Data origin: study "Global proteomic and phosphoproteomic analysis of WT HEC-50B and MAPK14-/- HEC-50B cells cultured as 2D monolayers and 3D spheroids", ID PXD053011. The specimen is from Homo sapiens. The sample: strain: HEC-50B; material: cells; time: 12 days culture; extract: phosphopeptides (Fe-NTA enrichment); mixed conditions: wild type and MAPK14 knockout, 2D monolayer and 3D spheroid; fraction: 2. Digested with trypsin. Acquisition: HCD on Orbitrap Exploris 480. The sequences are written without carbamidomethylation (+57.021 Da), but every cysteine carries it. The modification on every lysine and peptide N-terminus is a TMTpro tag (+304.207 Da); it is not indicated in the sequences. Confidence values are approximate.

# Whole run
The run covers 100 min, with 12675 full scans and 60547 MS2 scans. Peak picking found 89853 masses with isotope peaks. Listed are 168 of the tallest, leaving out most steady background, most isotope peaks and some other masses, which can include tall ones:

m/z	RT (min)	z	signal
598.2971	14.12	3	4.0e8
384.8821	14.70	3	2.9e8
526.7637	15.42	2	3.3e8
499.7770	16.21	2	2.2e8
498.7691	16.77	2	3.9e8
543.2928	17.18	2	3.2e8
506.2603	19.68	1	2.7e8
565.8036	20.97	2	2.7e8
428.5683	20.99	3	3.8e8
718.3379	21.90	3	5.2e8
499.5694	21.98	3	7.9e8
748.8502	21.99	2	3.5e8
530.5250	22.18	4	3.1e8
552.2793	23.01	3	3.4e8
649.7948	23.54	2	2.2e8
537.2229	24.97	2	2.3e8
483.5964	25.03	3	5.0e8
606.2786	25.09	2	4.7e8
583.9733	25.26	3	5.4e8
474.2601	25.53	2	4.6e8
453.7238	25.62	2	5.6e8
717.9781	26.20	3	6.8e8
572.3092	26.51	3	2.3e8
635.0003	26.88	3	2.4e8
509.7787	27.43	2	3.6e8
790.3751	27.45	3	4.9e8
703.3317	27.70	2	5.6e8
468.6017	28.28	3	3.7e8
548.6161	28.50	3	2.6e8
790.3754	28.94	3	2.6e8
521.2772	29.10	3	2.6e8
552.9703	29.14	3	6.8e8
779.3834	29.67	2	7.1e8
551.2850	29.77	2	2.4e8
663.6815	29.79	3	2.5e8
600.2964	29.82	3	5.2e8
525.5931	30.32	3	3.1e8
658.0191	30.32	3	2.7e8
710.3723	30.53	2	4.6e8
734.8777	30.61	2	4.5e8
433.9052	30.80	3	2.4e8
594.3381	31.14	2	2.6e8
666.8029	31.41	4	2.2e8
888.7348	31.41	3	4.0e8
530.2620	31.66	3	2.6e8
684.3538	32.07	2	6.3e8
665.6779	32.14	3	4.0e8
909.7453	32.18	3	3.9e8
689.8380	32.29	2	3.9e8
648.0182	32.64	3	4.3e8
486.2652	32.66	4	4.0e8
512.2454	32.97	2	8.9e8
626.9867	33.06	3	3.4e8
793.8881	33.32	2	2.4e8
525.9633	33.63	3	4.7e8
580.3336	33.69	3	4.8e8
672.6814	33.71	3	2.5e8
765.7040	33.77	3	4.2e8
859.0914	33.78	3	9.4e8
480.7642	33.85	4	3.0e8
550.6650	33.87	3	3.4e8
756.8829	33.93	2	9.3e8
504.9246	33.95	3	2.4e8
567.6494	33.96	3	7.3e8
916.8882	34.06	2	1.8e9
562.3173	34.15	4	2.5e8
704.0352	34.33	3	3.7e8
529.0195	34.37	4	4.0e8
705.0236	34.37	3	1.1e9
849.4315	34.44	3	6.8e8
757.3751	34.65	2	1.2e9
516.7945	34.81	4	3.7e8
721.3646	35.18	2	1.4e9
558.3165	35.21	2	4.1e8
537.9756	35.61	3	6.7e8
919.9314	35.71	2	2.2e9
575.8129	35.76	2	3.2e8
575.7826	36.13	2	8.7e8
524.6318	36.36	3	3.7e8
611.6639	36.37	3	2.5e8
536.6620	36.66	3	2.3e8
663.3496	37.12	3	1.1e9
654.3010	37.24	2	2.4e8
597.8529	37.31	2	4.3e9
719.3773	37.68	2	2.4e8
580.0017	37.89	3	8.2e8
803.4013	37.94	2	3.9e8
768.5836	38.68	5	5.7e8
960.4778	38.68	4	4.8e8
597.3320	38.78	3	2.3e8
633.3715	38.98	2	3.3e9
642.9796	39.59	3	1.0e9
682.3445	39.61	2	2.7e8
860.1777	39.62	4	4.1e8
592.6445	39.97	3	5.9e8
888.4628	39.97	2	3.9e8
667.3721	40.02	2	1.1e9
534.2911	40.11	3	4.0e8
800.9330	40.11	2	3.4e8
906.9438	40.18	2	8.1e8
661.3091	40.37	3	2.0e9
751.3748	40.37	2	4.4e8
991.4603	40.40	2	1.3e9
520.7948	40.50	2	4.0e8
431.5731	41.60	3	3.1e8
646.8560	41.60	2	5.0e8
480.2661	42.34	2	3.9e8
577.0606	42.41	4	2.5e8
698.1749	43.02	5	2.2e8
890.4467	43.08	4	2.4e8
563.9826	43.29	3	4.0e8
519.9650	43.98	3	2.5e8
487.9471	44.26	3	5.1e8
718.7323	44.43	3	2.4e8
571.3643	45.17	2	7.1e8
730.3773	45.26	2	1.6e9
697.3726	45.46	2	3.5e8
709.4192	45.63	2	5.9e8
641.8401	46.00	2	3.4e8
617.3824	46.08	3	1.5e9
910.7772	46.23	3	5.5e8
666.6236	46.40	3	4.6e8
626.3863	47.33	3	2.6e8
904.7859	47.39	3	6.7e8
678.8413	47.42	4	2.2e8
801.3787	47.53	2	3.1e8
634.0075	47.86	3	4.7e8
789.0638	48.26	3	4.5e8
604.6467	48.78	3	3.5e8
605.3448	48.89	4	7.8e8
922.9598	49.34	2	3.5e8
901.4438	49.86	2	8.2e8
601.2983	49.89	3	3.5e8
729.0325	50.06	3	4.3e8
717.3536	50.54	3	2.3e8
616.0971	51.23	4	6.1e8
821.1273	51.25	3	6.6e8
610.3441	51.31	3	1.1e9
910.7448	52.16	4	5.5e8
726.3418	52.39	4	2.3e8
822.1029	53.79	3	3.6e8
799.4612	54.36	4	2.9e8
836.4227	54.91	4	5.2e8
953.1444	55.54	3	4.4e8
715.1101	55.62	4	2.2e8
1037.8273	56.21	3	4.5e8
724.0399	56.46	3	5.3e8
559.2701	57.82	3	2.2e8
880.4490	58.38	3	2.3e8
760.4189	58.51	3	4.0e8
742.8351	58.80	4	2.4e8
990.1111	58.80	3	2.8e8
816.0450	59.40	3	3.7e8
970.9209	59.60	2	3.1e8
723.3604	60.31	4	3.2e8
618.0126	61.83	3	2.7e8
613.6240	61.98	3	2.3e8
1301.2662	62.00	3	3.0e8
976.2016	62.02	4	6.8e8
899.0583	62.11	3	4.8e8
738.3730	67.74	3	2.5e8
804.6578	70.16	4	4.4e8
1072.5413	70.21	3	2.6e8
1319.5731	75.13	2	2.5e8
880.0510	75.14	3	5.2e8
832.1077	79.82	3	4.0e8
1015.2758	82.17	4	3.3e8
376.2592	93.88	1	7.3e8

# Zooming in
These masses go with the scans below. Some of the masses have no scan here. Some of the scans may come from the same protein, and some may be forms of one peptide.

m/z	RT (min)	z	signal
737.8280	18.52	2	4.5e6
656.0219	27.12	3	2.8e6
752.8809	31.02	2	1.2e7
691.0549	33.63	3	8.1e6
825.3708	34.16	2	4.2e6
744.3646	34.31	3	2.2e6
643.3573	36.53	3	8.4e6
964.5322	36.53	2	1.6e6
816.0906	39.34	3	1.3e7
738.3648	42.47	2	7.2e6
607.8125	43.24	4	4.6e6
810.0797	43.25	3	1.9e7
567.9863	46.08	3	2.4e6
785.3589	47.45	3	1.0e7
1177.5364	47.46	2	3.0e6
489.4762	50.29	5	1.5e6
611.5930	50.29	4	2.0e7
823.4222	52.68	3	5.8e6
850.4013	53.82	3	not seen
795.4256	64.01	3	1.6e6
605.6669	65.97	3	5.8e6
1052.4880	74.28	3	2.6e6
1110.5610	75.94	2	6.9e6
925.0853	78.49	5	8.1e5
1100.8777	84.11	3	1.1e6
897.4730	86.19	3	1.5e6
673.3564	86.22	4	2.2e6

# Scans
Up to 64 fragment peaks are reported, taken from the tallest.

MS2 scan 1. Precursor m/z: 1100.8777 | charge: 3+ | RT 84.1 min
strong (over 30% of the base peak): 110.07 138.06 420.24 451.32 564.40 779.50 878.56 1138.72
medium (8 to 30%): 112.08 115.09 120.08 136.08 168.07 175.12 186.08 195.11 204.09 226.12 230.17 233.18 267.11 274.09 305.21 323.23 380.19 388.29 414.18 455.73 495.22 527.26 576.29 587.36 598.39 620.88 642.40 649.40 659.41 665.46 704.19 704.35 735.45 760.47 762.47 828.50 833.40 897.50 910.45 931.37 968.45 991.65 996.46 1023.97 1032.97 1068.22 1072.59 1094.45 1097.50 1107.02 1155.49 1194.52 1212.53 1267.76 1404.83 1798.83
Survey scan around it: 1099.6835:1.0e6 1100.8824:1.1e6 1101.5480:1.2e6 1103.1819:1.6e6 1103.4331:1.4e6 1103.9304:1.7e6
Top candidate: DSS(+79.97)QEYTDSTGIDLHEFLVNTLK
Estimated probability: 0.75
Other contenders: DS(+79.97)SQEYTDSTGIDLHEFLVNTLK (0.20)
Source protein: R3H domain-containing protein 1 (R3HDM1, Q15032) (or a close relative)
Fragment ions (first sequence): 110.07 = immonium H | 120.08 = immonium F | 136.08 = immonium Y | 267.11 = internal HE | 305.21 = whole tag | 380.19 = internal LHE | 414.18 = internal HEF | 420.24 = b1 | 451.32 = y1 | 495.22 = internal DLHE | 527.26 = internal LHEF | 564.40 = y2 | 576.29 = b3-H3PO4 | 665.46 = y3 | 704.35 = b4-H3PO4 | 762.47 = y4-NH3 | 779.50 = y4 | 833.40 = b5-H3PO4 | 878.56 = y5 | 931.37 = b5 | 968.45 = b15-H3PO4(2+) | 991.65 = y6 | 996.46 = b6-H3PO4 | 1032.97 = b16-H3PO4(2+) | 1068.22 = precursor-H3PO4(3+) | 1094.45 = b6 | 1097.50 = b7-H3PO4 | 1138.72 = y7 | 1155.49 = b17(2+) | 1212.53 = b8-H3PO4 | 1267.76 = y8 | 1404.83 = y9 | 1798.83 = b14-H3PO4

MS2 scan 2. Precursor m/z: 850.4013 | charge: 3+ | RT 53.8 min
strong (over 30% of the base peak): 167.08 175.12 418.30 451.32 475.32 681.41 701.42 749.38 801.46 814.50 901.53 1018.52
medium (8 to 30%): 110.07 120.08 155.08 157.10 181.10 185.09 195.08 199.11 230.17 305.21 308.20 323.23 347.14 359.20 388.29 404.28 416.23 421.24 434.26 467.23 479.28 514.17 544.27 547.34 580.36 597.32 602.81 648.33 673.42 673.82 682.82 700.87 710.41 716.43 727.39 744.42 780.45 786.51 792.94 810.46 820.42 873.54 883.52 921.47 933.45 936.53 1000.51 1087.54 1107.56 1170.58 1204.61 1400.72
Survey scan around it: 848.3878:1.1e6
Top candidate: LGPELSPS(+79.97)PTS(+79.97)PTATSTTPSR with an M+1 precursor
Estimated probability: 0.85
Other contenders: LGPELSPSPT(+79.97)S(+79.97)PTATSTTPSR with an M+1 precursor (0.10)
Source protein: mRNA decay activator protein ZFP36 (ZFP36, P26651)
Fragment ions (first sequence): 175.12 = y1 | 305.21 = whole tag | 359.20 = y3 | 418.30 = b1 | 475.32 = b2 | 544.27 = y5-NH3 | 648.33 = y6 | 673.42 = a4 | 701.42 = b4 | 749.38 = y7 | 786.51 = a5 | 814.50 = b5 | 820.42 = y8 | 873.54 = a6 | 883.52 = b6-H2O | 901.53 = b6 | 921.47 = y9 | 1000.51 = y10-H2O | 1018.52 = y10 | 1087.54 = y11-H3PO4

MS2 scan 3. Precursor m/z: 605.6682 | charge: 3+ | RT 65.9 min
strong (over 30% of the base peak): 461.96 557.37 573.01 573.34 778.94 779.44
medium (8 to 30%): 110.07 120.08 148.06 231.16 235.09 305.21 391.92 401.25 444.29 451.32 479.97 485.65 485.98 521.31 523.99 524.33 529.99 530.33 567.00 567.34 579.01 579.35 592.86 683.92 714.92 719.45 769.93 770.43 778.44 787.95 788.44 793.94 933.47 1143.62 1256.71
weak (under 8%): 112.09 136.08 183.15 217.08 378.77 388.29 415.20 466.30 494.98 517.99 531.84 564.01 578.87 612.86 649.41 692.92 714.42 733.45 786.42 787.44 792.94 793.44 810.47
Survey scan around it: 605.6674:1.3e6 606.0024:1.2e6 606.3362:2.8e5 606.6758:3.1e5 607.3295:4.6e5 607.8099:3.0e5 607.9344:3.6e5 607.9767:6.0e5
Top candidate: RLPIFNRIS(+79.97)VSE
Estimated probability: 0.85
Other contenders: RLPIFNRISVS(+79.97)E (0.15)
Source protein: mRNA decay activator protein ZFP36 (ZFP36, P26651)
Fragment ions (first sequence): 112.09 = immonium R-NH3 | 120.08 = immonium F | 148.06 = y1 | 217.08 = y2-H2O | 231.16 = b1(2+) | 235.09 = y2 | 305.21 = whole tag | 466.30 = b5(2+) | 557.37 = b2-NH3 | 573.01 = precursor-H3PO4(3+) | 573.34 = precursor-H3PO4(3+) M+1 | 592.86 = b7-NH3(2+) | 649.41 = b8-NH3(2+) | 786.42 = y7-H3PO4 | 933.47 = y8-H3PO4 | 1143.62 = y10-H3PO4 | 1256.71 = y11-H3PO4

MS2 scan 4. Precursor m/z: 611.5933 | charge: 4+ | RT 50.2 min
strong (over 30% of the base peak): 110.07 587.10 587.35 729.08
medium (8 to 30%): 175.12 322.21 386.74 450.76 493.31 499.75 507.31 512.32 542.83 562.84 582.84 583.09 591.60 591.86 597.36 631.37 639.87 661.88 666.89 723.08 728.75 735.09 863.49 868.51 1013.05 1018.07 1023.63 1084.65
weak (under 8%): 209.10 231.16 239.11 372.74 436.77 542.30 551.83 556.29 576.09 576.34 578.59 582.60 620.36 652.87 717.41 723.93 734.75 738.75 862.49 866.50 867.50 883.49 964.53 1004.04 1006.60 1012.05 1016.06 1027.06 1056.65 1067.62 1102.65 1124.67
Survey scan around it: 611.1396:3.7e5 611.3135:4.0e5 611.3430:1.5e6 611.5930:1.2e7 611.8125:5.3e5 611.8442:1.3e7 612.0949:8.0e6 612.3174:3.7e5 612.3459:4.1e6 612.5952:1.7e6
Top candidate: RLS(+79.97)EQLAHTPTAFKR
Estimated probability: 0.99
Other contenders: none
Source protein: Phosphatidylinositol 4-kinase beta (PI4KB, Q9UBF8)
Fragment ions: 110.07 = immonium H | 175.12 = y1 | 209.10 = internal AH | 231.16 = b1(2+) | 239.11 = internal HT | 322.21 = b3-H3PO4(2+) | 386.74 = b4-H3PO4(2+) | 450.76 = b5-H3PO4(2+) | 499.75 = b5(2+) | 507.31 = b6-H3PO4(2+) | 512.32 = y6(2+) | 542.83 = b7-H3PO4(2+) | 556.29 = b6(2+) | 562.84 = y7(2+) | 587.10 = precursor-H3PO4(4+) | 587.35 = precursor-H3PO4(4+) M+1 | 631.37 = y8(2+) | 661.88 = b9-H3PO4(2+) | 666.89 = y9(2+) | 1006.60 = y6-NH3 | 1023.63 = y6 | 1084.65 = b7-H3PO4 | 1124.67 = y7

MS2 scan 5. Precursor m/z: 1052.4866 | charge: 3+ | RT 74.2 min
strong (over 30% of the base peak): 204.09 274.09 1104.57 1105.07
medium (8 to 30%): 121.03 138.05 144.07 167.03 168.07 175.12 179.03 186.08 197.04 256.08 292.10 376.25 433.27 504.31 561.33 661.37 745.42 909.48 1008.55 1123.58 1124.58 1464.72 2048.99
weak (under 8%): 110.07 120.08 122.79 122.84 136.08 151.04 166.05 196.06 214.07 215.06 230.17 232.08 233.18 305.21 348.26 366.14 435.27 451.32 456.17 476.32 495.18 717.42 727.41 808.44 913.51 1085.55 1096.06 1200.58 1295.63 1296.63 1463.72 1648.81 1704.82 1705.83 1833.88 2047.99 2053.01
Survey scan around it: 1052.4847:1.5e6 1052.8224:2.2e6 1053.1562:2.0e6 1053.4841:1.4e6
Top candidate: AGAGPSPAGDDVTFPEFLR, carrying O-linked sugar of composition HexNAc1Hex1NeuAc2 (+947.323 Da) at an undetermined site
Estimated probability: 0.90
Other contenders: none
Source protein: Carbohydrate sulfotransferase 14 (CHST14, Q8NCH0)
Fragment ions: 120.08 = immonium F | 138.05 = HexNAc fragment oxonium | 144.07 = HexNAc fragment oxonium | 168.07 = HexNAc-2H2O oxonium | 175.12 = y1 | 186.08 = HexNAc-H2O oxonium | 204.09 = HexNAc oxonium | 274.09 = NeuAc-H2O oxonium | 292.10 = NeuAc oxonium | 305.21 = whole tag | 348.26 = a1 | 366.14 = HexHexNAc oxonium | 376.25 = b1 | 433.27 = b2 | 435.27 = y3 | 456.17 = internal PAGDD | 476.32 = a3 | 504.31 = b3 | 561.33 = b4 | 661.37 = y5 | 717.42 = a6 | 727.41 = b6-H2O | 745.42 = b6 | 808.44 = y6 | 909.48 = y7 | 913.51 = b8 | 1008.55 = y8 | 1085.55 = b10 | 1104.57 = Y0(2+) | 1123.58 = y9 | 1124.58 = y9 M+1 | 1200.58 = b11 | 1295.63 = y11 | 1296.63 = y11 M+1 | 1463.72 = y13 | 1464.72 = y13 M+1 | 1704.82 = y16 | 1705.83 = y16 M+1

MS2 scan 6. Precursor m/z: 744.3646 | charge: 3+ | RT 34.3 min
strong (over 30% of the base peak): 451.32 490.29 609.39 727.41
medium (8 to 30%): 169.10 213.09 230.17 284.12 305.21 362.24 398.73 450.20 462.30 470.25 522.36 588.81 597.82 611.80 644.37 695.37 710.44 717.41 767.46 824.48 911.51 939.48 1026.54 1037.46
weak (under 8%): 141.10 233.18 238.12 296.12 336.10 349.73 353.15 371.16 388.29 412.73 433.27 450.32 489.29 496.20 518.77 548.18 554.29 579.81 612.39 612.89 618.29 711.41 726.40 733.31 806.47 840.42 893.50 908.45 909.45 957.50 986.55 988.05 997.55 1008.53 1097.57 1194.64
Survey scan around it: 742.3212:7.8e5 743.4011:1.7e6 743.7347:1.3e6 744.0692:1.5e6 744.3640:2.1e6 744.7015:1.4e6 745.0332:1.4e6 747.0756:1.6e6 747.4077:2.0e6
Top candidate: GQPGT(+79.97)PDPADSGGTSAK
Estimated probability: 0.99
Other contenders: none
Source protein: Small subunit processome component 20 homolog (UTP20, O75691)
Fragment ions: 141.10 = internal PA-CO | 169.10 = internal PA | 213.09 = internal PD | 284.12 = internal DPA | 305.21 = whole tag | 336.10 = internal PGT(+79.97) | 362.24 = b1 | 371.16 = internal PADS | 451.32 = y1 | 462.30 = a2 | 490.29 = b2 | 496.20 = internal PDPAD | 522.36 = y2 | 548.18 = internal PGT(+79.97)PD | 588.81 = y10-H2O(2+) | 597.82 = y10(2+) | 609.39 = y3 | 644.37 = b4 | 710.44 = y4 | 727.41 = b5-H3PO4 | 767.46 = y5 | 806.47 = y6-H2O | 824.48 = y6 | 893.50 = y7-H2O | 911.51 = y7 | 939.48 = b7-H3PO4 | 1008.53 = y8-H2O | 1026.54 = y8 | 1037.46 = b7 | 1097.57 = y9 | 1194.64 = y10

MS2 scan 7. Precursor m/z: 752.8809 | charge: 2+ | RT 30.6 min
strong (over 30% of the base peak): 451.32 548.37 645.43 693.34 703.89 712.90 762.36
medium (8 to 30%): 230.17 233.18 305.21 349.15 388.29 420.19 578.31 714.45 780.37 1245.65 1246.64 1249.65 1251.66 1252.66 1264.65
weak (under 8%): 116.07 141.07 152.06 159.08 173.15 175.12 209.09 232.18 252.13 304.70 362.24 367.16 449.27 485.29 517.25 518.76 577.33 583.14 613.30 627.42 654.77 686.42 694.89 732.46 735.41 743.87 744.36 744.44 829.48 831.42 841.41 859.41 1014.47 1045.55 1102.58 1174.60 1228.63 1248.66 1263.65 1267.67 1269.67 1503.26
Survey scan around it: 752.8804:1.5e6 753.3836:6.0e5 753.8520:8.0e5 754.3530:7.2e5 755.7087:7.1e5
Top candidate: GSEDS(+79.97)PPK
Estimated probability: 0.99
Other contenders: none
Source protein: Phosphatidylserine synthase 1 (PTDSS1, P48651)
Fragment ions: 305.21 = whole tag | 362.24 = b1 | 449.27 = b2 | 451.32 = y1 | 548.37 = y2 | 578.31 = b3 | 627.42 = y3-H2O | 645.43 = y3 | 693.34 = b4 | 703.89 = precursor-H3PO4(2+) | 714.45 = y4-H3PO4 | 743.87 = precursor-H2O(2+) | 762.36 = b5-H3PO4 | 829.48 = y5-H3PO4 | 859.41 = b6-H3PO4 | 1045.55 = y7-H3PO4

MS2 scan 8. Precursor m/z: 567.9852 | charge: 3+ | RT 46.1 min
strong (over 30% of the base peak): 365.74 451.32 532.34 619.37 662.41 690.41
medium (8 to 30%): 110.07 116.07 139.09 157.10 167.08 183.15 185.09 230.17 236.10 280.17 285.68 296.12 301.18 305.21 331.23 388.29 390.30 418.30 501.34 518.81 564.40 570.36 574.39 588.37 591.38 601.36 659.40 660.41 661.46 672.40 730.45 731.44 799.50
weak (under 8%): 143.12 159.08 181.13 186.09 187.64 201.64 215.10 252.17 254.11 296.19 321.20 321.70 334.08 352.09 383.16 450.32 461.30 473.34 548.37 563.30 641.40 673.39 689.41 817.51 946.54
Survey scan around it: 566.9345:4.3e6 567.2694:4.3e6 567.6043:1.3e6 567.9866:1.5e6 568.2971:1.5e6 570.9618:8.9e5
Top candidate: INSAPSS(+79.97)PIK
Estimated probability: 0.95
Other contenders: INSAPS(+79.97)SPIK (0.05)
Source protein: Transcription factor E2F8 (E2F8, A0AVK6)
Fragment ions (first sequence): 157.10 = internal PS-CO | 159.08 = internal SA | 167.08 = internal PS-H2O | 185.09 = internal PS | 305.21 = whole tag | 331.23 = y3(2+) | 334.08 = internal PSS(+79.97)-H2O | 352.09 = internal PSS(+79.97) | 365.74 = y4-H3PO4(2+) | 390.30 = a1 | 418.30 = b1 | 451.32 = y1 | 532.34 = b2 | 564.40 = y2 | 591.38 = a3 | 601.36 = b3-H2O | 619.37 = b3 | 662.41 = a4 | 672.40 = b4-H2O | 690.41 = b4 | 817.51 = y5-H3PO4

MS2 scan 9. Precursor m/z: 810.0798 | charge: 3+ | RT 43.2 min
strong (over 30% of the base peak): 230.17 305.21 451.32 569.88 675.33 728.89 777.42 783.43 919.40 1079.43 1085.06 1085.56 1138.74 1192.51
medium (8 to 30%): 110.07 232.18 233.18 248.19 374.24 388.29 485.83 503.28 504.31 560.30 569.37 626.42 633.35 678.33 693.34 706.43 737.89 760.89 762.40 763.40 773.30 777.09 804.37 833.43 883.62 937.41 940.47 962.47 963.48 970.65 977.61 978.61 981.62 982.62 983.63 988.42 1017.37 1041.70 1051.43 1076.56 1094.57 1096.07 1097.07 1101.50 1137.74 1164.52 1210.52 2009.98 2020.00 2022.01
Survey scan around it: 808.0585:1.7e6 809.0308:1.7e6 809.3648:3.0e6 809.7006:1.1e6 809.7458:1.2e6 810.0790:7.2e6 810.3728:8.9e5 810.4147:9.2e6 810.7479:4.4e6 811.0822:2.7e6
Top candidate: S(+79.97)EGDEDCLPASKK
Estimated probability: 0.99
Other contenders: none
Source protein: Ribonuclease P protein subunit p30 (RPP30, P78346)
Fragment ions: 305.21 = whole tag | 451.32 = y1 | 485.83 = y3(2+) | 503.28 = b2-H3PO4 | 560.30 = b3-H3PO4 | 569.88 = y5(2+) | 626.42 = y6(2+) | 675.33 = b4-H3PO4 | 706.43 = y7(2+) | 773.30 = b4 | 777.42 = precursor-H3PO4(3+) | 804.37 = b5-H3PO4 | 883.62 = y2 | 919.40 = b6-H3PO4 | 940.47 = b12-H3PO4(2+) | 970.65 = y3 | 1017.37 = b6 | 1041.70 = y4 | 1079.43 = b7-H3PO4 | 1138.74 = y5 | 1192.51 = b8-H3PO4

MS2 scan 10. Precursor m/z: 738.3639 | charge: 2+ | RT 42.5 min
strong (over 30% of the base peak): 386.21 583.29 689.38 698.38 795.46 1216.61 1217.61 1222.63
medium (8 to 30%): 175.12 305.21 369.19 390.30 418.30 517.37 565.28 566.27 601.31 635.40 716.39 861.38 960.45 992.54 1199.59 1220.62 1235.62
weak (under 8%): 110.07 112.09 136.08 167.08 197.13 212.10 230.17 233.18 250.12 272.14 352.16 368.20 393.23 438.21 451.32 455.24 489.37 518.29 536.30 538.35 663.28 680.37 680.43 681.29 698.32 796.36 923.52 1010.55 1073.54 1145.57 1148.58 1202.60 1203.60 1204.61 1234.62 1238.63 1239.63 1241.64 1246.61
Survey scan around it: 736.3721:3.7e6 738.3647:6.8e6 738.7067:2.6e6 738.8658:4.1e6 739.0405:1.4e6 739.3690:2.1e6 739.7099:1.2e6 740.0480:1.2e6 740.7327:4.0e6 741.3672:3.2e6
Top candidate: LVYDQS(+79.97)PNR
Estimated probability: 0.99
Other contenders: none
Source protein: Nuclear distribution protein nudE homolog 1 (NDE1, Q9NXR1)
Fragment ions: 112.09 = immonium R-NH3 | 136.08 = immonium Y | 175.12 = y1 | 212.10 = internal PN | 272.14 = y2-NH3 | 305.21 = whole tag | 368.20 = y3-H2O | 369.19 = y3-NH3 | 386.21 = y3 | 390.30 = a1 | 418.30 = b1 | 455.24 = y4-H3PO4 | 489.37 = a2 | 517.37 = b2 | 583.29 = y5-H3PO4 | 680.43 = b3 | 689.38 = precursor-H3PO4(2+) | 698.32 = y6-H3PO4 | 795.46 = b4 | 861.38 = y7-H3PO4 | 923.52 = b5 | 960.45 = y8-H3PO4 | 992.54 = b6-H3PO4

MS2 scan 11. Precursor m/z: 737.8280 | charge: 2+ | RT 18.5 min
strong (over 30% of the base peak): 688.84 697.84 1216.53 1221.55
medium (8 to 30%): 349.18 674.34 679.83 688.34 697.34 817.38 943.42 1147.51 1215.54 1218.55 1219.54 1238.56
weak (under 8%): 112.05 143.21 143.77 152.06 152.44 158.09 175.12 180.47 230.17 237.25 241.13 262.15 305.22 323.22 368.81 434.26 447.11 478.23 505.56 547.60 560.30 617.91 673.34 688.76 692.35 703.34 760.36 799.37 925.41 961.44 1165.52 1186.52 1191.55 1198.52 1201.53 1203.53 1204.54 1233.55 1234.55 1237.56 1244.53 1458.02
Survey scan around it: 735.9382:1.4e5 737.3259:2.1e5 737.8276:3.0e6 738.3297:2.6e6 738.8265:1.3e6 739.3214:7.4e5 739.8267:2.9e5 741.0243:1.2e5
Top candidate: EGS(+79.97)GGPQESSR
Estimated probability: 0.99
Other contenders: none
Source protein: Serine/threonine-protein kinase PAK 4 (PAK4, O96013)
Fragment ions: 158.09 = y1-NH3 | 175.12 = y1 | 262.15 = y2 | 305.22 = whole tag | 349.18 = y3 | 434.26 = b1 | 478.23 = y4 | 560.30 = b3-H3PO4 | 674.34 = b5-H3PO4 | 688.84 = precursor-H3PO4(2+) | 703.34 = y6 | 760.36 = y7 | 799.37 = y8-H2O | 817.38 = y8 | 943.42 = y10-H3PO4

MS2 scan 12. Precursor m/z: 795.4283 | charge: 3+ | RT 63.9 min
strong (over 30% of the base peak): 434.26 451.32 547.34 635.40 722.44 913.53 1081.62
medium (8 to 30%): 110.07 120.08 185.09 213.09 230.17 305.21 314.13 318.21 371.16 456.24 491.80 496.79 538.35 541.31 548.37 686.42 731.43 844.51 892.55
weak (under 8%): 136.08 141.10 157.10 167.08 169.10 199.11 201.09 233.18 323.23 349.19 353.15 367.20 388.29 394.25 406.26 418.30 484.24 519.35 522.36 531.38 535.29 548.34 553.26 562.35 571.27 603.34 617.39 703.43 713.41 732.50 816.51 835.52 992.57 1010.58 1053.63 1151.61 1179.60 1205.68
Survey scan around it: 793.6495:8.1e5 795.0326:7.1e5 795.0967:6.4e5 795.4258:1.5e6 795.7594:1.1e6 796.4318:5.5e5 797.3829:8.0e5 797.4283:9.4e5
Top candidate: ELPSLS(+79.97)PAPDTGLSPSK
Estimated probability: 0.99
Other contenders: none
Source protein: Phosphatidylinositol 4-kinase beta (PI4KB, Q9UBF8)
Fragment ions: 141.10 = internal PA-CO | 157.10 = internal PS-CO | 167.08 = internal PS-H2O | 169.10 = internal PA | 185.09 = internal PS | 213.09 = internal PD | 305.21 = whole tag | 314.13 = internal PDT | 318.21 = y3(2+) | 371.16 = internal PDTG | 406.26 = a1 | 434.26 = b1 | 451.32 = y1 | 484.24 = internal PDTGL | 519.35 = a2 | 538.35 = y2 | 547.34 = b2 | 571.27 = internal PDTGLS | 603.34 = y9(2+) | 617.39 = y3-H2O | 635.40 = y3 | 703.43 = a4 | 713.41 = b4-H2O | 722.44 = y4 | 731.43 = b4 | 816.51 = a5 | 835.52 = y5 | 844.51 = b5 | 892.55 = y6 | 913.53 = b6-H3PO4 | 1010.58 = b7-H3PO4 | 1081.62 = b8-H3PO4 | 1151.61 = a8 | 1179.60 = b8 | 1205.68 = y9

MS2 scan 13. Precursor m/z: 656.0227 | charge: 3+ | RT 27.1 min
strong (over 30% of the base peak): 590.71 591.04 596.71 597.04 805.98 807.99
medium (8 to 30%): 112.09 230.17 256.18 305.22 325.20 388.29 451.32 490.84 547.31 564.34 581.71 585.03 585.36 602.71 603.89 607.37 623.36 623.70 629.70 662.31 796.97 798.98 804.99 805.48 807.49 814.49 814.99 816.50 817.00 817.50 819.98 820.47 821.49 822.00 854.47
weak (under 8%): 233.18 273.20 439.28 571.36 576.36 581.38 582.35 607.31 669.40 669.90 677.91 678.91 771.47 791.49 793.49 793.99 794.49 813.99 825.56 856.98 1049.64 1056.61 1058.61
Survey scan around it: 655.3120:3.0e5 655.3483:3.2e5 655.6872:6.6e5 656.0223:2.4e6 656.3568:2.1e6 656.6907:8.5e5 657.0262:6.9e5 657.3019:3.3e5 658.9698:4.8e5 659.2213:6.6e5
Top candidate: no reliable match

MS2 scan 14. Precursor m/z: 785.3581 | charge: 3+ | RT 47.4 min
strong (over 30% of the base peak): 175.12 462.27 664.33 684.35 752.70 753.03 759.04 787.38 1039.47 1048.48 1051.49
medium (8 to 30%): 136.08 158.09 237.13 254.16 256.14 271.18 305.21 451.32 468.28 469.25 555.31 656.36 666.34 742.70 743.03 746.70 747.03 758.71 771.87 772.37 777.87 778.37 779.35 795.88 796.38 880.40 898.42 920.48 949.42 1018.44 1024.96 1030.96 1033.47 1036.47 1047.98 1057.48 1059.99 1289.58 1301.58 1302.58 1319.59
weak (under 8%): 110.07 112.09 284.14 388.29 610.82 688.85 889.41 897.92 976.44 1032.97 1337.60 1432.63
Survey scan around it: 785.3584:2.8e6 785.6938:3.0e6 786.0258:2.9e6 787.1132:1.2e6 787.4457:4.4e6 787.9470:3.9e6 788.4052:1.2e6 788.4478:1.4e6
Top candidate: YSEPRPWSS(+79.97)TDSDSSLR
Estimated probability: 0.85
Other contenders: YSEPRPWS(+79.97)STDSDSSLR (0.10)
Source protein: R3H domain-containing protein 1 (R3HDM1, Q15032)
Fragment ions (first sequence): 112.09 = immonium R-NH3 | 136.08 = immonium Y | 158.09 = y1-NH3 | 175.12 = y1 | 254.16 = internal PR | 256.14 = internal PW-CO | 271.18 = y2-NH3 | 284.14 = internal PW | 305.21 = whole tag | 462.27 = y4 | 468.28 = b1 | 469.25 = b5(2+) | 555.31 = b2 | 610.82 = b7(2+) | 656.36 = a3 | 664.33 = y6 | 666.34 = b3-H2O | 684.35 = b3 | 688.85 = b9-H3PO4(2+) | 752.70 = precursor-H3PO4(3+) | 753.03 = precursor-H3PO4(3+) M+1 | 779.35 = y7 | 880.40 = y8 | 897.92 = b13-H3PO4(2+) | 898.42 = b13-H3PO4(2+) M+1 | 920.48 = b5-NH3 | 949.42 = y9-H3PO4 | 1319.59 = y12-H3PO4

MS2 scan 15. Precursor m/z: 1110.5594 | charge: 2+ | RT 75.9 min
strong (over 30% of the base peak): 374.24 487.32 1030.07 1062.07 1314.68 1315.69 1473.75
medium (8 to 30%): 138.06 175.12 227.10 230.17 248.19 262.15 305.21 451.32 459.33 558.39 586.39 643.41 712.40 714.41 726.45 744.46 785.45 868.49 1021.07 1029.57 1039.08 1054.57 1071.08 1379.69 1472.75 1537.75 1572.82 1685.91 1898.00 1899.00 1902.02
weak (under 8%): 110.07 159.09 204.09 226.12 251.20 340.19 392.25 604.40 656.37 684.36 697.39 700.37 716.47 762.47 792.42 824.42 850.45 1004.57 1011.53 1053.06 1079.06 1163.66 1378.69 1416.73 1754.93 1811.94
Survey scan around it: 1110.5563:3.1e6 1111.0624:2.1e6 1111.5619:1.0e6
Top candidate: S(+79.97)LVGTPYWM(+15.99)APELISR
Estimated probability: 0.99
Other contenders: none
Source protein: Serine/threonine-protein kinase PAK 4 (PAK4, O96013)
Fragment ions: 159.09 = immonium W | 175.12 = y1 | 262.15 = y2 | 305.21 = whole tag | 340.19 = internal PEL | 487.32 = b2-H3PO4 | 586.39 = b3-H3PO4 | 643.41 = b4-H3PO4 | 656.37 = a3 | 684.36 = b3 | 697.39 = y6-NH3 | 714.41 = y6 | 744.46 = b5-H3PO4 | 785.45 = y7 | 824.42 = b5-H2O | 868.49 = y8-CH4SO | 1004.57 = b7-H3PO4 | 1054.57 = y9-CH4SO | 1314.68 = y11-CH4SO | 1315.69 = y11-CH4SO M+1 | 1378.69 = y11 | 1472.75 = y13-CH4SO

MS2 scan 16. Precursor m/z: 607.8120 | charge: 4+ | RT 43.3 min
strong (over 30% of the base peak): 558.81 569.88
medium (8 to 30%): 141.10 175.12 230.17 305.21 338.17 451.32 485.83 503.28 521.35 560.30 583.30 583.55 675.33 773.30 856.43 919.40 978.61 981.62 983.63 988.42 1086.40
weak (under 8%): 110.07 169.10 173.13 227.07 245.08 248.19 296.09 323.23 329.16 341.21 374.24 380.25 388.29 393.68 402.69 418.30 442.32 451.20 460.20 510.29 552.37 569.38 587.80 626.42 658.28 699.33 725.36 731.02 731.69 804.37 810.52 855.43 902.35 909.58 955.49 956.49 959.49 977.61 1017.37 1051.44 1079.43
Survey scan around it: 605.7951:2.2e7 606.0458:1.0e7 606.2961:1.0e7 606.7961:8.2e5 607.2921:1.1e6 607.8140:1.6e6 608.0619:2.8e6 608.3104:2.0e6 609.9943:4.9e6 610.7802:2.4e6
Same neutral mass as scan 9, at another charge and at about the same time. Recurring here: that scan's b4, b6, y1, y3(2+), y5(2+) and y6(2+).
Top candidate: S(+79.97)EGDEDCLPASKK
Estimated probability: 0.99
Other contenders: none
Source protein: Ribonuclease P protein subunit p30 (RPP30, P78346)
Fragment ions: 141.10 = internal PA-CO | 169.10 = internal PA | 227.07 = internal DE-H2O | 245.08 = internal DE | 305.21 = whole tag | 380.25 = y5(3+) | 442.32 = y2(2+) | 451.32 = y1 | 485.83 = y3(2+) | 503.28 = b2-H3PO4 | 521.35 = y4(2+) | 560.30 = b3-H3PO4 | 569.88 = y5(2+) | 626.42 = y6(2+) | 658.28 = b3 | 675.33 = b4-H3PO4 | 773.30 = b4 | 804.37 = b5-H3PO4 | 902.35 = b5 | 919.40 = b6-H3PO4 | 1017.37 = b6 | 1079.43 = b7-H3PO4

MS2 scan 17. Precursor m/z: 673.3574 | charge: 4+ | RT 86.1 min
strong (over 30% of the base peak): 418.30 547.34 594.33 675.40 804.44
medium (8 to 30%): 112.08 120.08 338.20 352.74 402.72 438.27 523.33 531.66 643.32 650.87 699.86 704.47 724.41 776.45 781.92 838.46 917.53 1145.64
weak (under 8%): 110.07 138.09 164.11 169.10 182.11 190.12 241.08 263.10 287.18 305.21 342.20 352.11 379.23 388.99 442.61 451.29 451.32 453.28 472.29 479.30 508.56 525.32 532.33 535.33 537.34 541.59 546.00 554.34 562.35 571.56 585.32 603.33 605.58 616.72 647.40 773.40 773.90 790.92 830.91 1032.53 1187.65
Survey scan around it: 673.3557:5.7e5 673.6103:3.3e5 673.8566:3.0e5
Top candidate: LEQEILDFIGNNES(+79.97)PRK
Estimated probability: 0.99
Other contenders: none
Source protein: R3H domain-containing protein 1 (R3HDM1, Q15032)
Fragment ions: 120.08 = immonium F | 263.10 = internal DF | 305.21 = whole tag | 342.20 = internal ILD | 352.74 = y3(2+) | 418.30 = b1 | 451.32 = y1 | 547.34 = b2 | 594.33 = y8-H3PO4(2+) | 643.32 = y8(2+) | 647.40 = a3 | 650.87 = y9-H3PO4(2+) | 675.40 = b3 | 699.86 = y9(2+) | 704.47 = y3 | 724.41 = y10-H3PO4(2+) | 773.40 = y10(2+) | 773.90 = y10(2+) M+1 | 776.45 = a4 | 781.92 = y11-H3PO4(2+) | 804.44 = b4 | 830.91 = y11(2+) | 838.46 = y12-H3PO4(2+) | 917.53 = b5 | 1145.64 = b7 | 1187.65 = y8-H3PO4

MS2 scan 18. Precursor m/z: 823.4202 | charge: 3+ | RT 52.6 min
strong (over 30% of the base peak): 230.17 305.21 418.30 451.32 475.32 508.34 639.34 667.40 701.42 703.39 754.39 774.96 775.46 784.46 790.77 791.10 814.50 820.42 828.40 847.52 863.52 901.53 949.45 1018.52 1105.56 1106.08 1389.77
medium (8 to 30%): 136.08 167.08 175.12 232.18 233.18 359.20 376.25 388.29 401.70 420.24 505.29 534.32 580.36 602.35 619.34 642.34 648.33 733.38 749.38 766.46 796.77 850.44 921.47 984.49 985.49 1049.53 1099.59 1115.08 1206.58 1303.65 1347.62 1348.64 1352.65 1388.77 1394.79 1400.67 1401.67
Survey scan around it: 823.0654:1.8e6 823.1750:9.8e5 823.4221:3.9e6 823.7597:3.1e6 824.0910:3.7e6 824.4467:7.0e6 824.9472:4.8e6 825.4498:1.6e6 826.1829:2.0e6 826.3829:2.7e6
Top candidate: LGPELSPS(+79.97)PTSPTATSTTPSR
Estimated probability: 0.85
Other contenders: none
Source protein: mRNA decay activator protein ZFP36 (ZFP36, P26651)
Fragment ions: 175.12 = y1 | 305.21 = whole tag | 359.20 = y3 | 401.70 = y8-H2O(2+) | 418.30 = b1 | 475.32 = b2 | 648.33 = y6 | 701.42 = b4 | 749.38 = y7 | 814.50 = b5 | 820.42 = y8 | 901.53 = b6 | 921.47 = y9 | 1018.52 = y10 | 1303.65 = y13

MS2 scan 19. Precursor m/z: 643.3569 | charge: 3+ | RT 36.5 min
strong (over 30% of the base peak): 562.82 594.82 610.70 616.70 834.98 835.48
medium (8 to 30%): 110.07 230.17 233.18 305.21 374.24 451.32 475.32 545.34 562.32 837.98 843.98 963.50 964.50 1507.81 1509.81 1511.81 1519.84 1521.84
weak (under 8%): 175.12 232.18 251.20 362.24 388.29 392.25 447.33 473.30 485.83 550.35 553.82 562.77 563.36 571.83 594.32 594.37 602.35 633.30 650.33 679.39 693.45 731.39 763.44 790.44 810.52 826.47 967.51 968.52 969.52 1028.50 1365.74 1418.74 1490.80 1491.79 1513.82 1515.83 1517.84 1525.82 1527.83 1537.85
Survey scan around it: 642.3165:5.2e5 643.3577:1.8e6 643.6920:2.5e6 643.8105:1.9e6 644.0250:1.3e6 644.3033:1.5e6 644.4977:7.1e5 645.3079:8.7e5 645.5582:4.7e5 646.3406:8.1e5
Top candidate: S(+79.97)VEEESKK
Estimated probability: 0.90
Other contenders: none
Source protein: USP6 N-terminal-like protein (USP6NL, Q92738)
Fragment ions: 305.21 = whole tag | 451.32 = y1 | 473.30 = b2-H3PO4 | 485.83 = y3(2+) | 550.35 = y4(2+) | 602.35 = b3-H3PO4 | 610.70 = precursor-H3PO4(3+) | 679.39 = y6(2+) | 731.39 = b4-H3PO4

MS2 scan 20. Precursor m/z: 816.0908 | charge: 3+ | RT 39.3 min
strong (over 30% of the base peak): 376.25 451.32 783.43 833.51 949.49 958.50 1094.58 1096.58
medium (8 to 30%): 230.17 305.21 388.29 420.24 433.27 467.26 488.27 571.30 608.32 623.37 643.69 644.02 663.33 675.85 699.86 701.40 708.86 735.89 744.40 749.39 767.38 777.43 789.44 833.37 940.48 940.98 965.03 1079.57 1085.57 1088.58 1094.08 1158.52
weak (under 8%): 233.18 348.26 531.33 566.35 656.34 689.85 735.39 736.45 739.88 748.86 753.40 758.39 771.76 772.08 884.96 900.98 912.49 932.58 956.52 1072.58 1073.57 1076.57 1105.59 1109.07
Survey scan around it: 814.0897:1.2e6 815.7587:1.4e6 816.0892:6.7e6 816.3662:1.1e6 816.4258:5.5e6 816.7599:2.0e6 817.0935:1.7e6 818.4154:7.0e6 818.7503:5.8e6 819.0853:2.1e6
Top candidate: DGGERRPS(+79.97)STSVPLGDK
Estimated probability: 0.70
Other contenders: DGGERRPSSTS(+79.97)VPLGDK (0.20); DGGERRPSS(+79.97)TSVPLGDK (0.05)
Source protein: Nuclear distribution protein nudE homolog 1 (NDE1, Q9NXR1)
Fragment ions (first sequence): 305.21 = whole tag | 420.24 = b1 | 451.32 = y1 | 488.27 = b6(2+) | 566.35 = y2 | 571.30 = b8-H3PO4(2+) | 623.37 = y3 | 663.33 = b4 | 708.86 = b11-H3PO4(2+) | 736.45 = y4 | 783.43 = precursor-H3PO4(3+) | 833.51 = y5 | 932.58 = y6 | 949.49 = b16-H3PO4(2+) | 958.50 = b6-NH3 | 965.03 = y16-H3PO4(2+) | 1072.58 = b7

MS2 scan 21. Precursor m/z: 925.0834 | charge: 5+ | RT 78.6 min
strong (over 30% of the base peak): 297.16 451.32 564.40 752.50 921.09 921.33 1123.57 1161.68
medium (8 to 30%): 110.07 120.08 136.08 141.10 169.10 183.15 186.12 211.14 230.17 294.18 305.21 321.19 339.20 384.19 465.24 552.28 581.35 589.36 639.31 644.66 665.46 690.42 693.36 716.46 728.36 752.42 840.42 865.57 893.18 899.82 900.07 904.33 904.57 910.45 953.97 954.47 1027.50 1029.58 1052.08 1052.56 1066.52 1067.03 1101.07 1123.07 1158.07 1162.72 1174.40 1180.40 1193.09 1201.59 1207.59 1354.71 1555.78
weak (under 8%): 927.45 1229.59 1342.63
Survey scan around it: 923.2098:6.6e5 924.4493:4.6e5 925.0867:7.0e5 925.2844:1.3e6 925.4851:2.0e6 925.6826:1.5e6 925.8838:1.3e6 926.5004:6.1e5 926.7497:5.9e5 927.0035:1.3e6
Top candidate: CVEFSSVDNIVQHSPQLSSPIIS(+79.97)PAQSPAPAQLSTLK
Estimated probability: 0.30
Other contenders: CVEFSSVDNIVQHSPQLSSPIISPAQS(+79.97)PAPAQLSTLK (0.25); CVEFSSVDNIVQHSPQLSS(+79.97)PIISPAQSPAPAQLSTLK (0.25)
Source protein: R3H domain-containing protein 1 (R3HDM1, Q15032)
Fragment ions (first sequence): 110.07 = immonium H | 120.08 = immonium F | 297.16 = internal PAQ | 305.21 = whole tag | 339.20 = internal PQL | 384.19 = internal PAQS | 451.32 = y1 | 465.24 = b1 | 552.28 = internal PAQSPA | 564.40 = y2 | 665.46 = y3 | 693.36 = b3 | 840.42 = b4 | 865.57 = y5 | 910.45 = b13(2+) | 927.45 = b5 | 953.97 = b14(2+) | 954.47 = b14(2+) M+1 | 1066.52 = b16(2+) | 1067.03 = b16(2+) M+1 | 1123.07 = b17(2+) | 1123.57 = b17(2+) M+1 | 1158.07 = b18-NH3(2+) | 1201.59 = b19-NH3(2+) | 1342.63 = b9

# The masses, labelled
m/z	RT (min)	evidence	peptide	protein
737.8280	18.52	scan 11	EGS(+79.97)GGPQESSR	PAK4
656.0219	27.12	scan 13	unassigned	-
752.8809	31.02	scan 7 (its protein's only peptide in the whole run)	GSEDS(+79.97)PPK	PTDSS1 (rests on one peptide)
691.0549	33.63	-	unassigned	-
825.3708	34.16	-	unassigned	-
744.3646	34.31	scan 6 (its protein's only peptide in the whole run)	GQPGT(+79.97)PDPADSGGTSAK	UTP20 (rests on one peptide)
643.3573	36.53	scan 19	S(+79.97)VEEESKK	USP6NL
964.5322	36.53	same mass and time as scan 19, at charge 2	S(+79.97)VEEESKK	USP6NL
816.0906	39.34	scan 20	DGGERRPS(+79.97)STSVPLGDK (site uncertain)	NDE1
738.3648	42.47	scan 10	LVYDQS(+79.97)PNR	NDE1
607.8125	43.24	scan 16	S(+79.97)EGDEDCLPASKK	RPP30
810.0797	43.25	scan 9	S(+79.97)EGDEDCLPASKK	RPP30
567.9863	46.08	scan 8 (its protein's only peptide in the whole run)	INSAPSS(+79.97)PIK (site uncertain)	E2F8 (rests on one peptide)
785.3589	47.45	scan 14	YSEPRPWSS(+79.97)TDSDSSLR (site uncertain)	R3HDM1
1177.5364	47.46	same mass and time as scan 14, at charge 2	YSEPRPWSS(+79.97)TDSDSSLR (site uncertain)	R3HDM1
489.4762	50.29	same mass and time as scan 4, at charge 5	RLS(+79.97)EQLAHTPTAFKR	PI4KB
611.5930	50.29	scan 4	RLS(+79.97)EQLAHTPTAFKR	PI4KB
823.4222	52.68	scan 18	LGPELSPS(+79.97)PTSPTATSTTPSR	ZFP36
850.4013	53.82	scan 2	LGPELSPS(+79.97)PTS(+79.97)PTATSTTPSR with an M+1 precursor (site uncertain)	ZFP36
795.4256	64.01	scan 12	ELPSLS(+79.97)PAPDTGLSPSK	PI4KB
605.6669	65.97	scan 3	RLPIFNRIS(+79.97)VSE (site uncertain)	ZFP36
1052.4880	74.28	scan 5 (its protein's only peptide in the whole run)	AGAGPSPAGDDVTFPEFLR + O-linked sugar of composition HexNAc1Hex1NeuAc2 (+947.323 Da) (site open)	CHST14 (rests on one peptide)
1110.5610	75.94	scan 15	S(+79.97)LVGTPYWM(+15.99)APELISR	PAK4
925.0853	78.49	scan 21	CVEFSSVDNIVQHSPQLSSPIIS(+79.97)PAQSPAPAQLSTLK (site uncertain)	R3HDM1
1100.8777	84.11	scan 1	DSS(+79.97)QEYTDSTGIDLHEFLVNTLK (site uncertain)	R3HDM1 (or a close relative)
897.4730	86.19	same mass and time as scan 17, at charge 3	LEQEILDFIGNNES(+79.97)PRK	R3HDM1
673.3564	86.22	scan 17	LEQEILDFIGNNES(+79.97)PRK	R3HDM1

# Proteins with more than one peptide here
- Scans 1, 14, 17 and 21: 4 peptides of R3H domain-containing protein 1 (R3HDM1, Q15032). These scans cover residues 140-162, 174-190, 354-370 and 866-902 of its 1099 residues. 1 of the peptides could also come from a close relative.
- Scans 2, 3 and 18: 2 peptides of mRNA decay activator protein ZFP36 (ZFP36, P26651). These scans cover residues 83-103 and 315-326 of its 326 residues.
- Scans 4 and 12: 2 peptides of Phosphatidylinositol 4-kinase beta (PI4KB, Q9UBF8). These scans cover residues 253-269 and 509-523 of its 816 residues.
- Scans 10 and 20: 2 peptides of Nuclear distribution protein nudE homolog 1 (NDE1, Q9NXR1). These scans cover residues 277-285 and 299-315 of its 335 residues.
- Scans 11 and 15: 2 peptides of Serine/threonine-protein kinase PAK 4 (PAK4, O96013). These scans cover residues 165-175 and 474-489 of its 591 residues.